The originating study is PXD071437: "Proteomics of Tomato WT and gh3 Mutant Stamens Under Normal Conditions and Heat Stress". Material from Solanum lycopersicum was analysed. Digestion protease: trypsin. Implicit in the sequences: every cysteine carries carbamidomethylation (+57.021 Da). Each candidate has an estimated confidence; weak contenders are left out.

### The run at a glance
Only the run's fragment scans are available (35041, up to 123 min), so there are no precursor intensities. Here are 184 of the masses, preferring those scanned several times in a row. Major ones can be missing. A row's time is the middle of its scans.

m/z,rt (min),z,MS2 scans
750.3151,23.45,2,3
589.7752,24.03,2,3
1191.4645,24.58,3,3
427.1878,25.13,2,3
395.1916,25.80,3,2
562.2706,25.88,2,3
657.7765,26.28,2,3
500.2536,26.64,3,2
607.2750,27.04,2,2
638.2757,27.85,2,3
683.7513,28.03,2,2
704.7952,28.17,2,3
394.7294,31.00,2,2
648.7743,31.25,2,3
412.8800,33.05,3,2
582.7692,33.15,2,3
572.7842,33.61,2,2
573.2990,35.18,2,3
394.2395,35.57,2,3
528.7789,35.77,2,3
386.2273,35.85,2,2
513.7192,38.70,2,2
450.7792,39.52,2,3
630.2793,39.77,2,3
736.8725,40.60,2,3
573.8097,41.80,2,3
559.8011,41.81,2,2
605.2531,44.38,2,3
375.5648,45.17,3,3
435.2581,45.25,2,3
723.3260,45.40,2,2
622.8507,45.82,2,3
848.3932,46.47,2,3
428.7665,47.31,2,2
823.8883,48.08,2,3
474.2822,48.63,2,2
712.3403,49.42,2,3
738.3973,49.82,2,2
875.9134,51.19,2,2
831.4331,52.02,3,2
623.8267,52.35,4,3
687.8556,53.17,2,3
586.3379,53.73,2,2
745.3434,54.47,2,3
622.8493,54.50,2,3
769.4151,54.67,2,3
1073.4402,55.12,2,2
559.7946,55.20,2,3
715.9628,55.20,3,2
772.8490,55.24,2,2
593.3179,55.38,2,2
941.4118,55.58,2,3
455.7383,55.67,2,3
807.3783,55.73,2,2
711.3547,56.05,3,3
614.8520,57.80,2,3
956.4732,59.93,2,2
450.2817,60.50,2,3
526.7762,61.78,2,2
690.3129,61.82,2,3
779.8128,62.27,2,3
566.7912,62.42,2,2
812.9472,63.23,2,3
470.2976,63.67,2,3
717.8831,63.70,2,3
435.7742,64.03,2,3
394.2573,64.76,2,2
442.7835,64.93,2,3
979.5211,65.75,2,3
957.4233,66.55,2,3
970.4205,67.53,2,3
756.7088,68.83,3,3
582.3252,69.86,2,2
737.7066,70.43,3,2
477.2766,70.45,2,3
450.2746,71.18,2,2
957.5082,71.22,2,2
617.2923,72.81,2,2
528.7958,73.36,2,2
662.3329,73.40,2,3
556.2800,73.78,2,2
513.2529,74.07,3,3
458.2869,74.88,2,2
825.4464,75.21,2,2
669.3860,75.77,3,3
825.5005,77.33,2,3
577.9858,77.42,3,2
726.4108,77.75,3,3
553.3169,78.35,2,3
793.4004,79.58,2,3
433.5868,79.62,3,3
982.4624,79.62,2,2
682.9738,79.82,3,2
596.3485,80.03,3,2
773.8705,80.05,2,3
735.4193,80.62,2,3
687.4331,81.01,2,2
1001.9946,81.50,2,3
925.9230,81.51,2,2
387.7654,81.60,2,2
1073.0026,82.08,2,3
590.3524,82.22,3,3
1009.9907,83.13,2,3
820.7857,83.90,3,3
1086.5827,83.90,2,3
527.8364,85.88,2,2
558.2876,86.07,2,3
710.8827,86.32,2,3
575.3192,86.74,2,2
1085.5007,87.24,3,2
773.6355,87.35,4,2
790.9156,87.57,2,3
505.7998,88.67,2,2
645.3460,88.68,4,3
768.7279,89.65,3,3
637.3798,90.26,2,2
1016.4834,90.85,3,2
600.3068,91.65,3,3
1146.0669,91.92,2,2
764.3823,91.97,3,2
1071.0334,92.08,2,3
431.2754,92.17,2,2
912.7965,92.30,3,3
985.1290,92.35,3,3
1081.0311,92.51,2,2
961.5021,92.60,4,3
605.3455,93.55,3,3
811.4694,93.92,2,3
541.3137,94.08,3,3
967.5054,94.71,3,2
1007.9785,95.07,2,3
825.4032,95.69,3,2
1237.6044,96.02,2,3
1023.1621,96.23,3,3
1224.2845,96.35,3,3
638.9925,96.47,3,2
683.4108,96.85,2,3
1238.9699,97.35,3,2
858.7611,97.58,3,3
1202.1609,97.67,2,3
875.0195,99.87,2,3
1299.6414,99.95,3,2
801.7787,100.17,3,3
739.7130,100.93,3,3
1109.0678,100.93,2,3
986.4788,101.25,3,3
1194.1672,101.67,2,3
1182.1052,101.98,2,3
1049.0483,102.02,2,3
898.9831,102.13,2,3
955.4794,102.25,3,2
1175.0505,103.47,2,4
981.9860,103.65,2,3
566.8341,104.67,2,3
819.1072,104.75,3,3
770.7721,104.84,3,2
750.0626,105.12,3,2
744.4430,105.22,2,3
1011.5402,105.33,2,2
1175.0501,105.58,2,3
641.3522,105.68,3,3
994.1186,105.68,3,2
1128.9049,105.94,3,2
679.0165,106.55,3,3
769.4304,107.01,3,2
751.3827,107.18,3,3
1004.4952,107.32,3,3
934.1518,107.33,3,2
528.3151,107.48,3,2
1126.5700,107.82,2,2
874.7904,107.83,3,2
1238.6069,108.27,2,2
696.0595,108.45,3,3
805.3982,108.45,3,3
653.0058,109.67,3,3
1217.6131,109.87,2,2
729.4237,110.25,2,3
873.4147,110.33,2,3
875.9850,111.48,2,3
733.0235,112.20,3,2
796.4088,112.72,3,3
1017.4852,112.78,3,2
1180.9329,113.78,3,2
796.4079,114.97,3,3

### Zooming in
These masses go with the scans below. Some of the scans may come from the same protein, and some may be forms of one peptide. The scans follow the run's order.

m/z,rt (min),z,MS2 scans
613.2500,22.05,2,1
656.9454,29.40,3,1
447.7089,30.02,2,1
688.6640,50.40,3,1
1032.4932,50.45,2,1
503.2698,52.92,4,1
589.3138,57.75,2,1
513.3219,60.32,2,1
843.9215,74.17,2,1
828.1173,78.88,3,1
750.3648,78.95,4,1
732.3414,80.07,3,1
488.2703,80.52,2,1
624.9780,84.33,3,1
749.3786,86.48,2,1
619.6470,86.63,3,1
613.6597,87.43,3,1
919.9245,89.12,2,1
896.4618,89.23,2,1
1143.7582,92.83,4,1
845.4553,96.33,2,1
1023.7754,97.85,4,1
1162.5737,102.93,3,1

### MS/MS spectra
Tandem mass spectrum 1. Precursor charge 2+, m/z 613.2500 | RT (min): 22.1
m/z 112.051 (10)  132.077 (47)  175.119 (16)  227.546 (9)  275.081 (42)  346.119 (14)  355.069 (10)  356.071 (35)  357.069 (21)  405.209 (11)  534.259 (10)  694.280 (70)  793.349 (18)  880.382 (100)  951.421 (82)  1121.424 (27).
Proposed peptides:
* NCASVCETER: very high, 99%
Explained peaks: 175.119: y1; 275.081: b2; 346.119: b3; 405.209: y3; 694.280: y5; 793.349: y6; 880.382: y7; 951.421: y8

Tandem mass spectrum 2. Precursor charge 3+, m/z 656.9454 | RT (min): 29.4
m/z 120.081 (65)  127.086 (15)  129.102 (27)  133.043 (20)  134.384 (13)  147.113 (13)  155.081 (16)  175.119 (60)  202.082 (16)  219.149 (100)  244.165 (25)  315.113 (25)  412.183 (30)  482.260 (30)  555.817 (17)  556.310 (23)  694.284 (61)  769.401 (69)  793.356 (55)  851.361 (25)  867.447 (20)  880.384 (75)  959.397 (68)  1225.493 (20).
Relative to scan 1, the neutral mass is about 743.33 Da heavier. The peaks in common include scan 1's y1, y5, y6 and y7.
Proposed peptides:
* GPCVSDKNCASVCETER: high, 90%
Explained peaks: 127.086: a2; 133.043: imm(C(cam)); 155.081: b2; 175.119: y1; 315.113: b3; 694.284: y5; 793.356: y6; 880.384: y7; 1225.493: y10

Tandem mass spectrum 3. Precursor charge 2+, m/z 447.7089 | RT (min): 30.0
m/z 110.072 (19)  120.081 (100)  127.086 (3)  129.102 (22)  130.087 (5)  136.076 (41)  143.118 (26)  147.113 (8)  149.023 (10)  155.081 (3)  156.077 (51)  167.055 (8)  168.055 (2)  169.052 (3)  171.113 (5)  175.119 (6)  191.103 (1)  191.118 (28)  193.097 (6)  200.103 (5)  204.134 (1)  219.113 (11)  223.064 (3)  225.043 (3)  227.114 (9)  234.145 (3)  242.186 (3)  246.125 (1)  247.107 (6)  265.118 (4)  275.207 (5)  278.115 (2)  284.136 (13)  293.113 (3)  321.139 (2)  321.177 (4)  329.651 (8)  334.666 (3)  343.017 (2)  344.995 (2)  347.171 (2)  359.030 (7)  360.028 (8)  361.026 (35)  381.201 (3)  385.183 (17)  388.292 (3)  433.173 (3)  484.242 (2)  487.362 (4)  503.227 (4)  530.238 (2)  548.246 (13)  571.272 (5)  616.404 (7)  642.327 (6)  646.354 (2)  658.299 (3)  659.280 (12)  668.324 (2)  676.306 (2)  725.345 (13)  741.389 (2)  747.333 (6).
Proposed peptides:
* FAQYTGAH: very high, 99%
Explained peaks: 110.072: imm(H); 120.081: imm(F); 136.076: imm(Y); 156.077: y1; 191.118: a2; 193.097: y4++; 200.103: internal AQ; 219.113: b2; 227.114: y2; 247.107: internal YT-H2O; 265.118: internal YT; 284.136: y3; 329.651: y6-H2O++; 347.171: b3; 385.183: y4; 530.238: y5-H2O; 548.246: y5; 658.299: y6-H2O; 659.280: y6-NH3; 676.306: y6

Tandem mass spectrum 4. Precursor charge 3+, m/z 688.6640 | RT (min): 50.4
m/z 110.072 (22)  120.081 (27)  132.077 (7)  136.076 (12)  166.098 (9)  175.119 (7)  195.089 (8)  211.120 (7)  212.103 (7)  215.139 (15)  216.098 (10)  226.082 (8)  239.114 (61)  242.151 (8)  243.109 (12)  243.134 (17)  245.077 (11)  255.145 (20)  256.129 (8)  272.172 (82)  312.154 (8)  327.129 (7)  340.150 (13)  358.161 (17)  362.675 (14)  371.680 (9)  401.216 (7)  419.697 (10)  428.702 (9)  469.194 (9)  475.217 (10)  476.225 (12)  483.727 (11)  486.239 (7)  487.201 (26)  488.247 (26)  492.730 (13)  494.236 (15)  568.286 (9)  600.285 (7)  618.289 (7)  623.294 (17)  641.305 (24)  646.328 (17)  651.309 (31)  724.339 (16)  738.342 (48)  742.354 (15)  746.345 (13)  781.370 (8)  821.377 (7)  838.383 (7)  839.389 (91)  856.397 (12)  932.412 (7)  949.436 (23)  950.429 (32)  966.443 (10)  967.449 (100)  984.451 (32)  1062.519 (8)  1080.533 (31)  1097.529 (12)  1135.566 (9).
Proposed peptides:
* HTPGTFTNQLQTSYSEPR: very high, 99%
Explained peaks: 110.072: imm(H); 120.081: imm(F); 136.076: imm(Y); 175.119: y1; 211.120: a2; 216.098: internal TN; 239.114: b2; 242.151: internal QL; 243.109: internal NQ; 255.145: y2-NH3; 256.129: internal TPG; 272.172: y2; 312.154: b6-H2O++; 362.675: b7-H2O++; 371.680: b7++; 401.216: y3; 419.697: b8-H2O++; 428.702: b8++; 476.225: b5-H2O; 483.727: b9-H2O++; 488.247: y4; 492.730: b9++; 494.236: b5; 618.289: internal PGTFTN; 623.294: b6-H2O; 641.305: b6; 651.309: y5; 724.339: b7-H2O; 738.342: y6; 742.354: b7; 821.377: y7-H2O; 838.383: b8-H2O; 839.389: y7; 856.397: b8; 949.436: y8-H2O; 950.429: y8-NH3; 966.443: b9-H2O; 967.449: y8; 984.451: b9; 1062.519: y9-H2O; 1080.533: y9; 1097.529: b10

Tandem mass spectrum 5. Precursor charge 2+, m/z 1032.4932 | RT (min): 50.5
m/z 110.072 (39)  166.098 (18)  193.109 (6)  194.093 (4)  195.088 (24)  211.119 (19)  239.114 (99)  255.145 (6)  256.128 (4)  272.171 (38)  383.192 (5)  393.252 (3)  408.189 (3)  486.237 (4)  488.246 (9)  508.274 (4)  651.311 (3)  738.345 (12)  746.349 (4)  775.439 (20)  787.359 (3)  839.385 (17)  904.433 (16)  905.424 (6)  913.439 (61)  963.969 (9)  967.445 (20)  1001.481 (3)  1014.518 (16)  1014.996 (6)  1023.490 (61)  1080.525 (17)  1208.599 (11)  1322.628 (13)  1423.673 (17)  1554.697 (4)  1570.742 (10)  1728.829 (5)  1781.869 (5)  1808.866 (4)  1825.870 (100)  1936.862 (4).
The same neutral mass as scan 4, in a different charge state and at about the same time. Recurring here: that scan's b2, y2, y4, y5, y6, y7, y8 and y9.
Proposed peptides:
* HTPGTFTNQLQTSYSEPR: very high, 99%
Explained peaks: 110.072: imm(H); 211.119: a2; 239.114: b2; 255.145: y2-NH3; 256.128: internal TPG; 272.171: y2; 488.246: y4; 651.311: y5; 738.345: y6; 839.385: y7; 904.433: y16-H2O++; 913.439: y16++; 963.969: y17++; 967.445: y8; 1023.490: precursor-H2O++; 1080.525: y9; 1208.599: y10; 1322.628: y11; 1423.673: y12; 1570.742: y13; 1728.829: y15; 1808.866: y16-NH3; 1825.870: y16

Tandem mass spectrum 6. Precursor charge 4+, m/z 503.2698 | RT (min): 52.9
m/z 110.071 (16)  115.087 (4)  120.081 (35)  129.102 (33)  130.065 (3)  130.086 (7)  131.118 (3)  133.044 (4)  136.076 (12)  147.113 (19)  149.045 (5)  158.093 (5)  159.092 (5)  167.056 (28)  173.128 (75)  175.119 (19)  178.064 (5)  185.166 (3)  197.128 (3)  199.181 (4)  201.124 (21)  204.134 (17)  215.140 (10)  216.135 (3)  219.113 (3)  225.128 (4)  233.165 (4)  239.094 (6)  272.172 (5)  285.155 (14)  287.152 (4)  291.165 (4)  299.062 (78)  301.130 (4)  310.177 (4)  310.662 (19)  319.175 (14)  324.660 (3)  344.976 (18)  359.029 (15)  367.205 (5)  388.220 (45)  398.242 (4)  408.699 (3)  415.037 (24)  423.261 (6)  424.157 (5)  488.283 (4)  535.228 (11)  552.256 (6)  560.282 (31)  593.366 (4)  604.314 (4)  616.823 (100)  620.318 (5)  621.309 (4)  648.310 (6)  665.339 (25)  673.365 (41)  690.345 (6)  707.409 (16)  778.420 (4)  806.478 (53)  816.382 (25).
Proposed peptides:
* KHDGNILLFRPEENATR: high, 90%
Explained peaks: 110.071: imm(H); 120.081: imm(F); 158.093: y1-NH3; 175.119: y1; 285.155: internal GNI; 324.660: b6-NH3++; 398.242: internal GNIL; 408.699: y7++; 424.157: internal HDGN; 535.228: b5-NH3; 552.256: b5; 560.282: y9++; 616.823: y10++; 648.310: b6-NH3; 665.339: b6; 673.365: y11++; 778.420: b7; 816.382: y7

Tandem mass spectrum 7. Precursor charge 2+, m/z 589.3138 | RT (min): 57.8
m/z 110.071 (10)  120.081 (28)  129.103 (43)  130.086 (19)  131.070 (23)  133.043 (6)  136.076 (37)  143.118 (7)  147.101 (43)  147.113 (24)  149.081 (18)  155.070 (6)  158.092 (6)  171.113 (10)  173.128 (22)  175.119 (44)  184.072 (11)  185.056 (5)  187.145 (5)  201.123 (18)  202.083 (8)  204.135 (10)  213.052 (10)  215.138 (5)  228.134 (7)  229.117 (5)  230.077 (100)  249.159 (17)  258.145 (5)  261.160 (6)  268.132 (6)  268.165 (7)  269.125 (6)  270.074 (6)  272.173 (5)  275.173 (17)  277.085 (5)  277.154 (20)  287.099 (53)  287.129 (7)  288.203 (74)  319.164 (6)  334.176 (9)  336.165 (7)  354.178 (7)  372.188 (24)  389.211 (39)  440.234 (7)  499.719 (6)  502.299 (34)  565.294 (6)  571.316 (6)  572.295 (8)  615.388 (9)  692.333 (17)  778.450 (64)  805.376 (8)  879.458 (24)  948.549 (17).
Proposed peptides:
* NDGIYIINAGK: very high, 99%
Explained peaks: 129.103: y1-H2O; 130.086: y1-NH3; 136.076: imm(Y); 143.118: internal GI-CO; 147.113: y1; 171.113: internal GI; 202.083: a2; 204.135: y2; 213.052: b2-NH3; 228.134: internal IN; 230.077: b2; 249.159: internal IY-CO; 258.145: y3-NH3; 270.074: b3-NH3; 275.173: y3; 277.154: internal IY; 287.099: b3; 334.176: internal GIY; 372.188: y4-NH3; 389.211: y4; 502.299: y5; 615.388: y6; 778.450: y7; 948.549: y9

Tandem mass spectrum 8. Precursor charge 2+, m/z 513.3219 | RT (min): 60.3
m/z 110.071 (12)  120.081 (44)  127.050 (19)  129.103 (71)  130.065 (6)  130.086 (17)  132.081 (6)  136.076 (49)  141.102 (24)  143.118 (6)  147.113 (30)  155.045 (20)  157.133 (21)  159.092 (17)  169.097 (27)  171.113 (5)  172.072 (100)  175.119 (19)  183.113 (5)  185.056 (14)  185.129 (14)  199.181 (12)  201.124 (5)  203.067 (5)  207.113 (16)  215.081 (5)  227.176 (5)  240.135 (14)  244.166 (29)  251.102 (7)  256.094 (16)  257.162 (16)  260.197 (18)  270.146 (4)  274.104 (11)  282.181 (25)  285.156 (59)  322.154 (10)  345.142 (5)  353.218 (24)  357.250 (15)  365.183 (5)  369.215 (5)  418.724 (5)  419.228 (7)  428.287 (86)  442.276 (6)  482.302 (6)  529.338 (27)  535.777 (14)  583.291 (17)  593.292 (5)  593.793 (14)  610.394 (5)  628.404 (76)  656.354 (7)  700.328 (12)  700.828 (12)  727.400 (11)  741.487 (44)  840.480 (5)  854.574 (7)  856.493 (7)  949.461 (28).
Proposed peptides:
* GNLIVTPAIK: very high, 99%
Explained peaks: 129.103: y1-H2O; 130.086: y1-NH3; 141.102: internal PA-CO; 147.113: y1; 155.045: b2-NH3; 157.133: internal AI-CO; 169.097: internal PA; 172.072: b2; 183.113: internal VT-H2O; 185.129: internal AI; 199.181: internal LI-CO; 201.124: internal VT; 227.176: internal LI; 257.162: a3; 260.197: y2; 270.146: internal TPA; 282.181: internal PAI; 285.156: b3; 369.215: internal VTPA; 428.287: y4; 529.338: y5; 610.394: y6-H2O; 628.404: y6; 741.487: y7; 854.574: y8

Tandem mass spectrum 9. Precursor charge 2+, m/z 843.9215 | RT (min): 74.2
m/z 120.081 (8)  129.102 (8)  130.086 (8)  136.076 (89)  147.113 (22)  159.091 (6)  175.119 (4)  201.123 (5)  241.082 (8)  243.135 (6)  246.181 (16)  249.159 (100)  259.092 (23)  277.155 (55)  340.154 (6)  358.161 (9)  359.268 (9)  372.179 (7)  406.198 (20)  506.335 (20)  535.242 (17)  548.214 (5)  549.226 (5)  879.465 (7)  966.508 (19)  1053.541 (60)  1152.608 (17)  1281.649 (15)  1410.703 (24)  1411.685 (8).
Proposed peptides:
* YLEEVSSCNVFIVK: very high, 99%
Explained peaks: 120.081: imm(F); 129.102: y1-H2O; 130.086: y1-NH3; 136.076: imm(Y); 147.113: y1; 241.082: internal EE-H2O; 243.135: internal LE; 246.181: y2; 249.159: a2; 259.092: internal EE; 277.155: b2; 358.161: internal EEV; 359.268: y3; 372.179: internal LEE; 406.198: b3; 506.335: y4; 535.242: b4; 966.508: y8; 1053.541: y9; 1152.608: y10; 1281.649: y11; 1410.703: y12

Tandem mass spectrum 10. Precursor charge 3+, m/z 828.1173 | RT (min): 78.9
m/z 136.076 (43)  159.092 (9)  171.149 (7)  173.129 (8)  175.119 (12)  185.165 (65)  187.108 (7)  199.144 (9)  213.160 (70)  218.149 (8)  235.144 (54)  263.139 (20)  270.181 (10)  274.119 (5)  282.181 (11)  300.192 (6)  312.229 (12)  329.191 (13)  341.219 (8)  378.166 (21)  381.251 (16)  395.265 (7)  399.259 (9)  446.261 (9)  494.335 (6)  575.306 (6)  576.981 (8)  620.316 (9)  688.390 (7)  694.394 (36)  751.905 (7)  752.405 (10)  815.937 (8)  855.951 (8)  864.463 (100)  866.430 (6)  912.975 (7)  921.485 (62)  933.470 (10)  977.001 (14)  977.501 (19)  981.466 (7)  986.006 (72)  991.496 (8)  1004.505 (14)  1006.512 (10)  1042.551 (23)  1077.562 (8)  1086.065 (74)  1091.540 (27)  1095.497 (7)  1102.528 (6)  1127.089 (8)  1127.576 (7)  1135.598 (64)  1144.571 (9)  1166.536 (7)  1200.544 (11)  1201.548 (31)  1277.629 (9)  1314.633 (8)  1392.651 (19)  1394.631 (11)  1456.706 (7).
Proposed peptides:
* VIVSIENPQDIIVQSARPYGQR: very high, 99%
Explained peaks: 136.076: imm(Y); 175.119: y1; 185.165: a2; 187.108: internal VS; 213.160: b2; 282.181: internal IVS-H2O; 300.192: internal IVS; 312.229: b3; 341.219: internal IVQ; 381.251: b4-H2O; 399.259: b4; 494.335: b5-H2O; 620.316: y5; 694.394: y12++; 751.905: y13++; 752.405: y13++ isotope; 815.937: y14++; 855.951: y15-NH3++; 864.463: y15++; 912.975: y16-NH3++; 921.485: y16++; 977.001: y17-H2O++; 977.501: y17-NH3++; 986.006: y17++; 1042.551: y18++; 1077.562: b10-H2O; 1086.065: y19++; 1127.089: y20-NH3++; 1135.598: y20++
Likely co-fragmented peptide: YVDWSANMLEVEAK/2 at m/z 827.89, with 218.149: y2; 263.139: b2; 378.166: b3; 446.261: y4; 575.306: y5; 688.390: y6; 933.470: y8; 1004.505: y9; 1091.540: y10; 1392.651: y12

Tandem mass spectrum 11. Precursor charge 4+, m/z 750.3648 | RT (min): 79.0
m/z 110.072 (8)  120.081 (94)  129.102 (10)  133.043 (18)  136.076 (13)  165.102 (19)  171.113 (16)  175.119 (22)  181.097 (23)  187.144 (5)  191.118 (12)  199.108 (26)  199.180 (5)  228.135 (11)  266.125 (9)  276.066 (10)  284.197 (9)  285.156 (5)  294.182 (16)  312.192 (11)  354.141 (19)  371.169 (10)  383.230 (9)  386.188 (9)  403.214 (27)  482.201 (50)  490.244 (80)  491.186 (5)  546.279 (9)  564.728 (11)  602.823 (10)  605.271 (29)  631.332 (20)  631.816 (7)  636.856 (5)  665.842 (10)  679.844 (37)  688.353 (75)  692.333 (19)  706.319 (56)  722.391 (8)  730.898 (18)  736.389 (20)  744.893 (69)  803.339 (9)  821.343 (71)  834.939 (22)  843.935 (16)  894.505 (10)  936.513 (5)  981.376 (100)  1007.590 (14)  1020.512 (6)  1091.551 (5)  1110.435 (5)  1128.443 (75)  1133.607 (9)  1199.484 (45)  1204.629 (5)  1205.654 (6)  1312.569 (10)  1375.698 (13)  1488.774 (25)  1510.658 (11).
Proposed peptides:
* TDHQPIKEAALGNIPTIAFCDTDSPMR: very high, 99%
Explained peaks: 110.072: imm(H); 120.081: imm(F); 133.043: imm(C(cam)); 171.113: internal LG; 175.119: y1; 181.097: internal PT-H2O; 199.108: internal PT; 228.135: internal NI; 266.125: internal HQ; 276.066: internal CD; 285.156: internal LGN; 294.182: internal IPT-H2O; 312.192: internal IPT; 354.141: b3; 383.230: internal PTIA; 386.188: y3-NH3; 403.214: y3; 482.201: b4; 490.244: y4; 491.186: y8++; 546.279: b10++; 564.728: y9++; 602.823: b11++; 605.271: y5; 631.332: b12++; 679.844: b13-NH3++; 688.353: b13++; 692.333: b6; 706.319: y6; 736.389: b14-NH3++; 744.893: b14++; 803.339: y7-H2O; 821.343: y7; 834.939: b16-H2O++; 843.935: b16++; 981.376: y8; 1020.512: b9; 1091.551: b10; 1110.435: y9-H2O; 1128.443: y9; 1199.484: y10; 1204.629: b11; 1312.569: y11; 1375.698: b13; 1488.774: b14; 1510.658: y13

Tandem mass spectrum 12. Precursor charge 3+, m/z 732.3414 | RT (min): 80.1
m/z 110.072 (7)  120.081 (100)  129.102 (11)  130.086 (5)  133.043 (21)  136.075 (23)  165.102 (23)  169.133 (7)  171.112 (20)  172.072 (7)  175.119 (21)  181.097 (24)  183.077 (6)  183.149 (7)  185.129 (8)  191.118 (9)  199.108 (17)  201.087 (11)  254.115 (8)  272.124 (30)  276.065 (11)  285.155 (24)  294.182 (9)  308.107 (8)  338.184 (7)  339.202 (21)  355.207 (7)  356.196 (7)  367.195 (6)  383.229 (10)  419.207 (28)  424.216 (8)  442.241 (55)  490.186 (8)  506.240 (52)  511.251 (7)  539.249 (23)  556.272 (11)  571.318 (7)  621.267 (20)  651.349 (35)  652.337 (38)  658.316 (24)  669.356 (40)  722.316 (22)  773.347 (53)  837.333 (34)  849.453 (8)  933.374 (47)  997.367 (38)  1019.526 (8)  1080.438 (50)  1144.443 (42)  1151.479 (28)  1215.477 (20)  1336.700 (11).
Proposed peptides:
* EAALGNIPTIAFCDTDSPM[+15.9949]R: very high, 99%
Explained peaks: 120.081: imm(F); 133.043: imm(C(cam)); 171.112: internal LG; 172.072: internal GN; 175.119: y1; 181.097: internal PT-H2O; 183.077: b2-H2O; 185.129: internal AL; 199.108: internal PT; 201.087: b2; 254.115: b3-H2O; 272.124: b3; 276.065: internal CD; 285.155: internal LGN; 308.107: internal FC; 355.207: y3-CH4SO; 356.196: internal ALGN; 367.195: b4-H2O; 383.229: internal PTIA; 419.207: y3; 424.216: b5-H2O; 442.241: y4-CH4SO; 490.186: y8-H2O++; 506.240: y4; 539.249: b6-NH3; 556.272: b6; 621.267: y5; 651.349: b7-H2O; 658.316: y6-CH4SO; 669.356: b7; 722.316: y6; 773.347: y7-CH4SO; 837.333: y7; 849.453: b9-H2O; 933.374: y8-CH4SO; 997.367: y8; 1080.438: y9-CH4SO; 1144.443: y9; 1151.479: y10-CH4SO; 1215.477: y10

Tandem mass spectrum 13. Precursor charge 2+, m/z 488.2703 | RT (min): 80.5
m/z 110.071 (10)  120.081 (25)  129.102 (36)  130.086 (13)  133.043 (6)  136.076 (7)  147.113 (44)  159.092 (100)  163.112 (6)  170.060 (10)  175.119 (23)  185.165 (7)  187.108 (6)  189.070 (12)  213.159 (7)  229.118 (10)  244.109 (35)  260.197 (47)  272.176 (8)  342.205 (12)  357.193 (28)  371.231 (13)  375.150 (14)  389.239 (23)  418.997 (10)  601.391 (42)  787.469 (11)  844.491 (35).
Proposed peptides:
* MGWIVELK: very high, 99%
Explained peaks: 129.102: y1-H2O; 130.086: y1-NH3; 147.113: y1; 159.092: imm(W); 185.165: internal IV-CO; 189.070: b2; 213.159: internal IV; 229.118: internal VE; 244.109: internal GW; 260.197: y2; 342.205: internal IVE; 357.193: internal GWI; 371.231: y3-H2O; 375.150: b3; 389.239: y3; 601.391: y5; 787.469: y6; 844.491: y7

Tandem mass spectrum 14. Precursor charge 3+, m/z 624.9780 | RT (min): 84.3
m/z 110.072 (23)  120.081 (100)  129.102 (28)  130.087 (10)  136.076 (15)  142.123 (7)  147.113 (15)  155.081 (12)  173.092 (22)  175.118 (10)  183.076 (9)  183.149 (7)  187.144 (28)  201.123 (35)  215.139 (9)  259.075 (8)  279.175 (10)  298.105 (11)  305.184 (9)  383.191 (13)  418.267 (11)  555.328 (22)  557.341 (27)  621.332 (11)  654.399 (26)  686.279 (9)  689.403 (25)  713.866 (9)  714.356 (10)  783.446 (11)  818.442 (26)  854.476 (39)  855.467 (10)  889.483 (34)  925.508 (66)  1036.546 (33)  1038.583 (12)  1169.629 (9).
Proposed peptides:
* EADIQM[+15.9949]MLAAEVHLGTK: high, 90%
* EADIQMM[+15.9949]LAAEVHLGTK: very low, 10%
Explained peaks (first sequence): 110.072: imm(H); 129.102: y1-H2O; 130.087: y1-NH3; 147.113: y1; 173.092: a2; 183.076: b2-H2O; 201.123: y4-NH3++; 298.105: b3-H2O; 305.184: y3; 418.267: y4; 555.328: y5; 654.399: y6; 686.279: b6-H2O; 713.866: y13-H2O++; 714.356: y13-NH3++; 783.446: y7; 854.476: y8; 925.508: y9; 1038.583: y10; 1169.629: y11
Likely co-fragmented peptide: LTFAEGIQMLK/2 at m/z 625.84, with 215.139: b2; 689.403: y6; 818.442: y7; 889.483: y8; 1036.546: y9

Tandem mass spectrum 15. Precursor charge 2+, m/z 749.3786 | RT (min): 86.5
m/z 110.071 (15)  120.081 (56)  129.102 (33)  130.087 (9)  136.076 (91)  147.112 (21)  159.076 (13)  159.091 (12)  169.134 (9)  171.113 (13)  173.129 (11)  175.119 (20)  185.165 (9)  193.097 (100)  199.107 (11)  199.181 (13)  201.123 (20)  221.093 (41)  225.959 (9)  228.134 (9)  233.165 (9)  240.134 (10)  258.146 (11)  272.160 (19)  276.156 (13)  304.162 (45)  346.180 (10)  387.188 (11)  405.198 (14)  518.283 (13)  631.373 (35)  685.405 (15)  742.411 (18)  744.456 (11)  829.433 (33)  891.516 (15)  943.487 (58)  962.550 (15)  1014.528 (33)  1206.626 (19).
Proposed peptides:
* GYADEAFILIEEK: very high, 99%
Explained peaks: 120.081: imm(F); 129.102: y1-H2O; 130.087: y1-NH3; 136.076: imm(Y); 147.112: y1; 193.097: a2; 221.093: b2; 258.146: y2-H2O; 276.156: y2; 387.188: y3-H2O; 405.198: y3; 518.283: y4; 631.373: y5; 744.456: y6; 891.516: y7; 962.550: y8; 1206.626: y10
Likely co-fragmented peptide: SAIMTTADTLNLANSPILDER/3 at m/z 749.38, with 159.076: b2; 175.119: y1; 272.160: b3; 304.162: y2; 742.411: y6; 943.487: y8; 1014.528: y9

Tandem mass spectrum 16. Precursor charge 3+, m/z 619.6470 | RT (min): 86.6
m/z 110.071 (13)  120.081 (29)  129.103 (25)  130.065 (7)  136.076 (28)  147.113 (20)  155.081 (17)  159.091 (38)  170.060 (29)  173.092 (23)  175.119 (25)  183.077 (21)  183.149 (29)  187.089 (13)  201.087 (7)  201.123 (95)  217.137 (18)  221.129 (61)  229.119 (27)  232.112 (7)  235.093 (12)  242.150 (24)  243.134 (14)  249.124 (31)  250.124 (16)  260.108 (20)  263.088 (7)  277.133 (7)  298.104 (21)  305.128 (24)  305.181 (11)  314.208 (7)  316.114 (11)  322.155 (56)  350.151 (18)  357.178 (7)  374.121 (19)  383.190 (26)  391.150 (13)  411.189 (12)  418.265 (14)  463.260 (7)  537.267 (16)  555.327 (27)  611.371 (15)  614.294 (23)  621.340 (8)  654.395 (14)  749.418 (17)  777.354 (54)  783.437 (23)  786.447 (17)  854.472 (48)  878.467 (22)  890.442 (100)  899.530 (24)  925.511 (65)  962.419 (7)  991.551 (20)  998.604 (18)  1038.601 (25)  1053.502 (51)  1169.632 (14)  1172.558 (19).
Compared with scan 14, the neutral mass is about 15.99 Da lighter. Recurring here: scan 14's y4, y5, y6, y7, y8, y9, y10 and y11.
Proposed peptides:
* EADIQMMLAAEVHLGTK: very high, 99%
Explained peaks: 110.071: imm(H); 129.103: y1-H2O; 147.113: y1; 173.092: a2; 183.077: b2-H2O; 201.087: b2; 201.123: y4-NH3++; 298.104: b3-H2O; 305.181: y3; 316.114: b3; 357.178: internal DIQ; 391.150: internal QMM; 411.189: b4-H2O; 418.265: y4; 463.260: y9++; 555.327: y5; 654.395: y6; 783.437: y7; 854.472: y8; 925.511: y9; 1038.601: y10; 1169.632: y11

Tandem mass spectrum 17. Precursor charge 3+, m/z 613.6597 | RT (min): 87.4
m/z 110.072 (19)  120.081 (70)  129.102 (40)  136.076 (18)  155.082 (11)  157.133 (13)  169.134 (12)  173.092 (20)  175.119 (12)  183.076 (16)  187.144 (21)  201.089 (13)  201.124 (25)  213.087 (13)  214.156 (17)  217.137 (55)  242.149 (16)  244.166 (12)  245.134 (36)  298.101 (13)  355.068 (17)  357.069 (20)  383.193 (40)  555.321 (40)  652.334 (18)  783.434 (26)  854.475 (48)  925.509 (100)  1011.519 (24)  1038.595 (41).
Proposed peptides:
* EADIQLMLAAEVHLGTK: high, 90%
Explained peaks: 110.072: imm(H); 129.102: y1-H2O; 173.092: a2; 183.076: b2-H2O; 201.089: b2; 201.124: y4-NH3++; 214.156: internal IQ-CO; 217.137: internal LM-CO; 242.149: internal IQ; 245.134: internal LM; 298.101: b3-H2O; 555.321: y5; 652.334: b6-H2O; 783.434: y7; 854.475: y8; 925.509: y9; 1038.595: y10

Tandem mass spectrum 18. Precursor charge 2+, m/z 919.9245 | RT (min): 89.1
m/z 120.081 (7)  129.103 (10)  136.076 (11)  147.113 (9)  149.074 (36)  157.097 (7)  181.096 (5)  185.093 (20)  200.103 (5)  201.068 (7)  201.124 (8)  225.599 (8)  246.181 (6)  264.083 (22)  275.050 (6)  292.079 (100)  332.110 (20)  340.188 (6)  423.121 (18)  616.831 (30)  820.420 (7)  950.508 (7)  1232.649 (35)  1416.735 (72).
Proposed peptides:
* MCMPSPSVEQFVEAVK: high, 90%
Explained peaks: 120.081: imm(F); 129.103: y1-H2O; 147.113: y1; 157.097: internal PS-CO; 185.093: internal PS; 246.181: y2; 264.083: a2; 292.079: b2; 423.121: b3; 616.831: y11++; 1232.649: y11; 1416.735: y13

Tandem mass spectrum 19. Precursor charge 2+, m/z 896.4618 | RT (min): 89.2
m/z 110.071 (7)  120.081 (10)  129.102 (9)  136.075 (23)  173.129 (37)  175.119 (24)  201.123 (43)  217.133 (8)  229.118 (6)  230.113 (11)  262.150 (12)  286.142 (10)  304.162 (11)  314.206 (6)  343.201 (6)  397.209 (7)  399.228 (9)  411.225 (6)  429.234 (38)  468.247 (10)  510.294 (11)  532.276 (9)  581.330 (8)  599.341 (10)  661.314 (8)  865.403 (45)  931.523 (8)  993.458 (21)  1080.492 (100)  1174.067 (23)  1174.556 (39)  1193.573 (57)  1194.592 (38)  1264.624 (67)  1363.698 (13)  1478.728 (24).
Proposed peptides:
* SIIDVAISQGFEVEER: very high, 99%
Explained peaks: 120.081: imm(F); 173.129: a2; 175.119: y1; 201.123: b2; 229.118: internal ID; 286.142: internal DVA; 304.162: y2; 314.206: b3; 411.225: b4-H2O; 429.234: b4; 510.294: b5-H2O; 532.276: y4; 581.330: b6-H2O; 599.341: b6; 661.314: y5; 865.403: y7; 993.458: y8; 1080.492: y9; 1193.573: y10; 1264.624: y11; 1363.698: y12; 1478.728: y13

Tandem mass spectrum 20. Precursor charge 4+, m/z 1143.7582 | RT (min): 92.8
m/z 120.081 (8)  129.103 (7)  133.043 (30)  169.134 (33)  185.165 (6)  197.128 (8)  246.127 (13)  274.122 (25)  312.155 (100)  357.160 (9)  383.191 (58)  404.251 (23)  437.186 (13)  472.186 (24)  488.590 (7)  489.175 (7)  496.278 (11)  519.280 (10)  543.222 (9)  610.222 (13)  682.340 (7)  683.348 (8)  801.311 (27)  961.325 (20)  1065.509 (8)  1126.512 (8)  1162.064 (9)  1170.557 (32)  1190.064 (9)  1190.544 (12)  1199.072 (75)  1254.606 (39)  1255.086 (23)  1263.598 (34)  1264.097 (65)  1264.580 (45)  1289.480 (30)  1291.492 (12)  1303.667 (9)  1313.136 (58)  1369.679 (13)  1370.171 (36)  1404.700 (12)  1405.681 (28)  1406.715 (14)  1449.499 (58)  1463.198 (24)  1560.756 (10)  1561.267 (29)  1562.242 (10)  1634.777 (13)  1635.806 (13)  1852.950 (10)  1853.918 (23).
Proposed peptides: unassigned

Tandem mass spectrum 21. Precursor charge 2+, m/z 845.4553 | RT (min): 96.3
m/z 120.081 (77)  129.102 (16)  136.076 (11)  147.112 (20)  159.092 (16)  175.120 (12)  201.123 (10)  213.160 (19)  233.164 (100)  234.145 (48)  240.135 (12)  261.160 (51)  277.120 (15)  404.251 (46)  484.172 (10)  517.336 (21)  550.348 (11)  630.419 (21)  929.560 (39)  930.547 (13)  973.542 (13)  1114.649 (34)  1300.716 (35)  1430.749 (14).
Proposed peptides:
* LFEGENAAEVLLGISK: very high, 99%
Explained peaks: 120.081: imm(F); 129.102: y1-H2O; 147.112: y1; 201.123: internal IS; 213.160: internal VL; 233.164: a2; 234.145: y2; 261.160: b2; 277.120: internal FE; 404.251: y4; 517.336: y5; 630.419: y6; 929.560: y9; 1114.649: y11; 1300.716: y13

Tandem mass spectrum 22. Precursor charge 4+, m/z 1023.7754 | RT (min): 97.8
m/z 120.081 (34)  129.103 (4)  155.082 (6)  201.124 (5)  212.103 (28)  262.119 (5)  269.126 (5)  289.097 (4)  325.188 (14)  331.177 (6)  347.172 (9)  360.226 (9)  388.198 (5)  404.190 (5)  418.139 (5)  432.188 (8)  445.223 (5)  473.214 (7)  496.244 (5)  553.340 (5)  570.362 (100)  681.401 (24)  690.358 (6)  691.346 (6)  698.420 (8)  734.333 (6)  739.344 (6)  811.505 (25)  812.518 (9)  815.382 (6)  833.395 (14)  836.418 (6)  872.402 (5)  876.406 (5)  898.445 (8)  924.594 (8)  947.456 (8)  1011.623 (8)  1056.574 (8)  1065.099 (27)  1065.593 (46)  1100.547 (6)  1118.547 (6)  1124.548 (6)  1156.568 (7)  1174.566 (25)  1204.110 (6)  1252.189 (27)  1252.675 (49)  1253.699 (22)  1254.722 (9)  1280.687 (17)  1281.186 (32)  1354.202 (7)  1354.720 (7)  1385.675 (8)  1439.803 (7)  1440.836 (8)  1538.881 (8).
Proposed peptides: no peptide assigned

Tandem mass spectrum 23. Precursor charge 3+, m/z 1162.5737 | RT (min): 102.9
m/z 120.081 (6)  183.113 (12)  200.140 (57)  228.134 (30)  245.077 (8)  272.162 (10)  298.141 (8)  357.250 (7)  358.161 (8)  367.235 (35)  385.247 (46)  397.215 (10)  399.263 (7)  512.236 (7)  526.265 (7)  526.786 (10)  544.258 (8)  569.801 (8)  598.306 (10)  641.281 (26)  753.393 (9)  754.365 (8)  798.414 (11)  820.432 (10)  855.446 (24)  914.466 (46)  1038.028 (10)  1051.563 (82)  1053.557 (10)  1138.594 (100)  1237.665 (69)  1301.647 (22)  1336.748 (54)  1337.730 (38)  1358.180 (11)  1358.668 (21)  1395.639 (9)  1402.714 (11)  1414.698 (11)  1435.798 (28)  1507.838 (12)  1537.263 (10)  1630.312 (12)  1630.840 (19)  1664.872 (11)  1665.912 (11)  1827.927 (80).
Proposed peptides:
* QVSVDELLDADEVFCTGTAVVVSPVGSITHQGR: high, 90%
Explained peaks: 120.081: imm(F); 200.140: a2; 228.134: b2; 245.077: internal DE; 272.162: internal TAV; 298.141: b3-NH3; 358.161: internal DEL; 385.247: internal VVVS; 397.215: b4-NH3; 512.236: b5-NH3; 569.801: y11++; 598.306: y5; 641.281: b6-NH3; 754.365: b7-NH3; 798.414: y7; 855.446: y8; 1051.563: y10; 1138.594: y11; 1237.665: y12; 1301.647: y25++; 1336.748: y13; 1358.180: y26++; 1414.698: y27++; 1435.798: y14

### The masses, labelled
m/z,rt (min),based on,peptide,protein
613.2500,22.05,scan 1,NCASVCETER,DEFL1
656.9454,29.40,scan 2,GPCVSDKNCASVCETER,DEFL1
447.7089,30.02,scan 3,FAQYTGAH,Small ribosomal subunit protein uS2 (A0A3Q7H1U4)
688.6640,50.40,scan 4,HTPGTFTNQLQTSYSEPR,Small ribosomal subunit protein uS2 (A0A3Q7H1U4)
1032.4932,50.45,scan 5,HTPGTFTNQLQTSYSEPR,Small ribosomal subunit protein uS2 (A0A3Q7H1U4)
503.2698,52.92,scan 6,KHDGNILLFRPEENATR,Branched-chain-amino-acid aminotransferase (A0A3Q7FD04)
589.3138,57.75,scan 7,NDGIYIINAGK,a variant or close relative of Small ribosomal subunit protein uS2 (A0A3Q7H1U4)
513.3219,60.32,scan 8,GNLIVTPAIK,Branched-chain-amino-acid aminotransferase (A0A3Q7FD04)
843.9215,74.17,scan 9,YLEEVSSCNVFIVK,Branched-chain-amino-acid aminotransferase (A0A3Q7FD04)
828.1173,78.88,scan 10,VIVSIENPQDIIVQSARPYGQR,a variant or close relative of Small ribosomal subunit protein uS2 (A0A3Q7H1U4)
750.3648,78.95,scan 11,TDHQPIKEAALGNIPTIAFCDTDSPMR,Small ribosomal subunit protein uS2 (A0A3Q7H1U4)
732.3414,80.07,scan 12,EAALGNIPTIAFCDTDSPM[+15.9949]R,Small ribosomal subunit protein uS2 (A0A3Q7H1U4)
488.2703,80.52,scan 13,MGWIVELK,Branched-chain-amino-acid aminotransferase (A0A3Q7FD04)
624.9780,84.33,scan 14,EADIQM[+15.9949]MLAAEVHLGTK (site uncertain),Small ribosomal subunit protein uS2 (A0A3Q7H1U4)
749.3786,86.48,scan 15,GYADEAFILIEEK,WIT1/2 N-terminal helical bundle domain-containing protein (A0A3Q7F1N8)
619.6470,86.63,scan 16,EADIQMMLAAEVHLGTK,Small ribosomal subunit protein uS2 (A0A3Q7H1U4)
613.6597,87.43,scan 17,EADIQLMLAAEVHLGTK,a variant or close relative of Small ribosomal subunit protein uS2 (A0A3Q7H1U4)
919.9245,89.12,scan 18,MCMPSPSVEQFVEAVK,Branched-chain-amino-acid aminotransferase (A0A3Q7FD04)
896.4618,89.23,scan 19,SIIDVAISQGFEVEER,Branched-chain-amino-acid aminotransferase (A0A3Q7FD04)
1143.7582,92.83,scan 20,not assigned,-
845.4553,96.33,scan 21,LFEGENAAEVLLGISK,WIT1/2 N-terminal helical bundle domain-containing protein (A0A3Q7F1N8)
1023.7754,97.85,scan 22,not assigned,-
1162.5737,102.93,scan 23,QVSVDELLDADEVFCTGTAVVVSPVGSITHQGR,Branched-chain-amino-acid aminotransferase (A0A3Q7FD04)

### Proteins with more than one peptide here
- Scans 1 and 2: 2 peptides of Defensin-like protein (DEFL1, A0A3Q7H3Y0). These scans cover residues 43-59 of its 78 residues.
- Scans 3, 4, 5, 7, 10, 11, 12, 14, 16 and 17: 8 peptides of Small ribosomal subunit protein uS2 (LOC101250808, A0A3Q7H1U4) or of its close relatives.
- Scans 6, 8, 9, 13, 18, 19 and 23: 7 peptides of Branched-chain-amino-acid aminotransferase (LOC101245812, A0A3Q7FD04). These scans cover residues 145-161, 169-184, 296-319, 330-378 and 410-417 of its 417 residues.
- Scans 15 and 21: 2 peptides of WIT1/2 N-terminal helical bundle domain-containing protein (LOC101254160, A0A3Q7F1N8). These scans cover residues 140-152 and 272-287 of its 682 residues.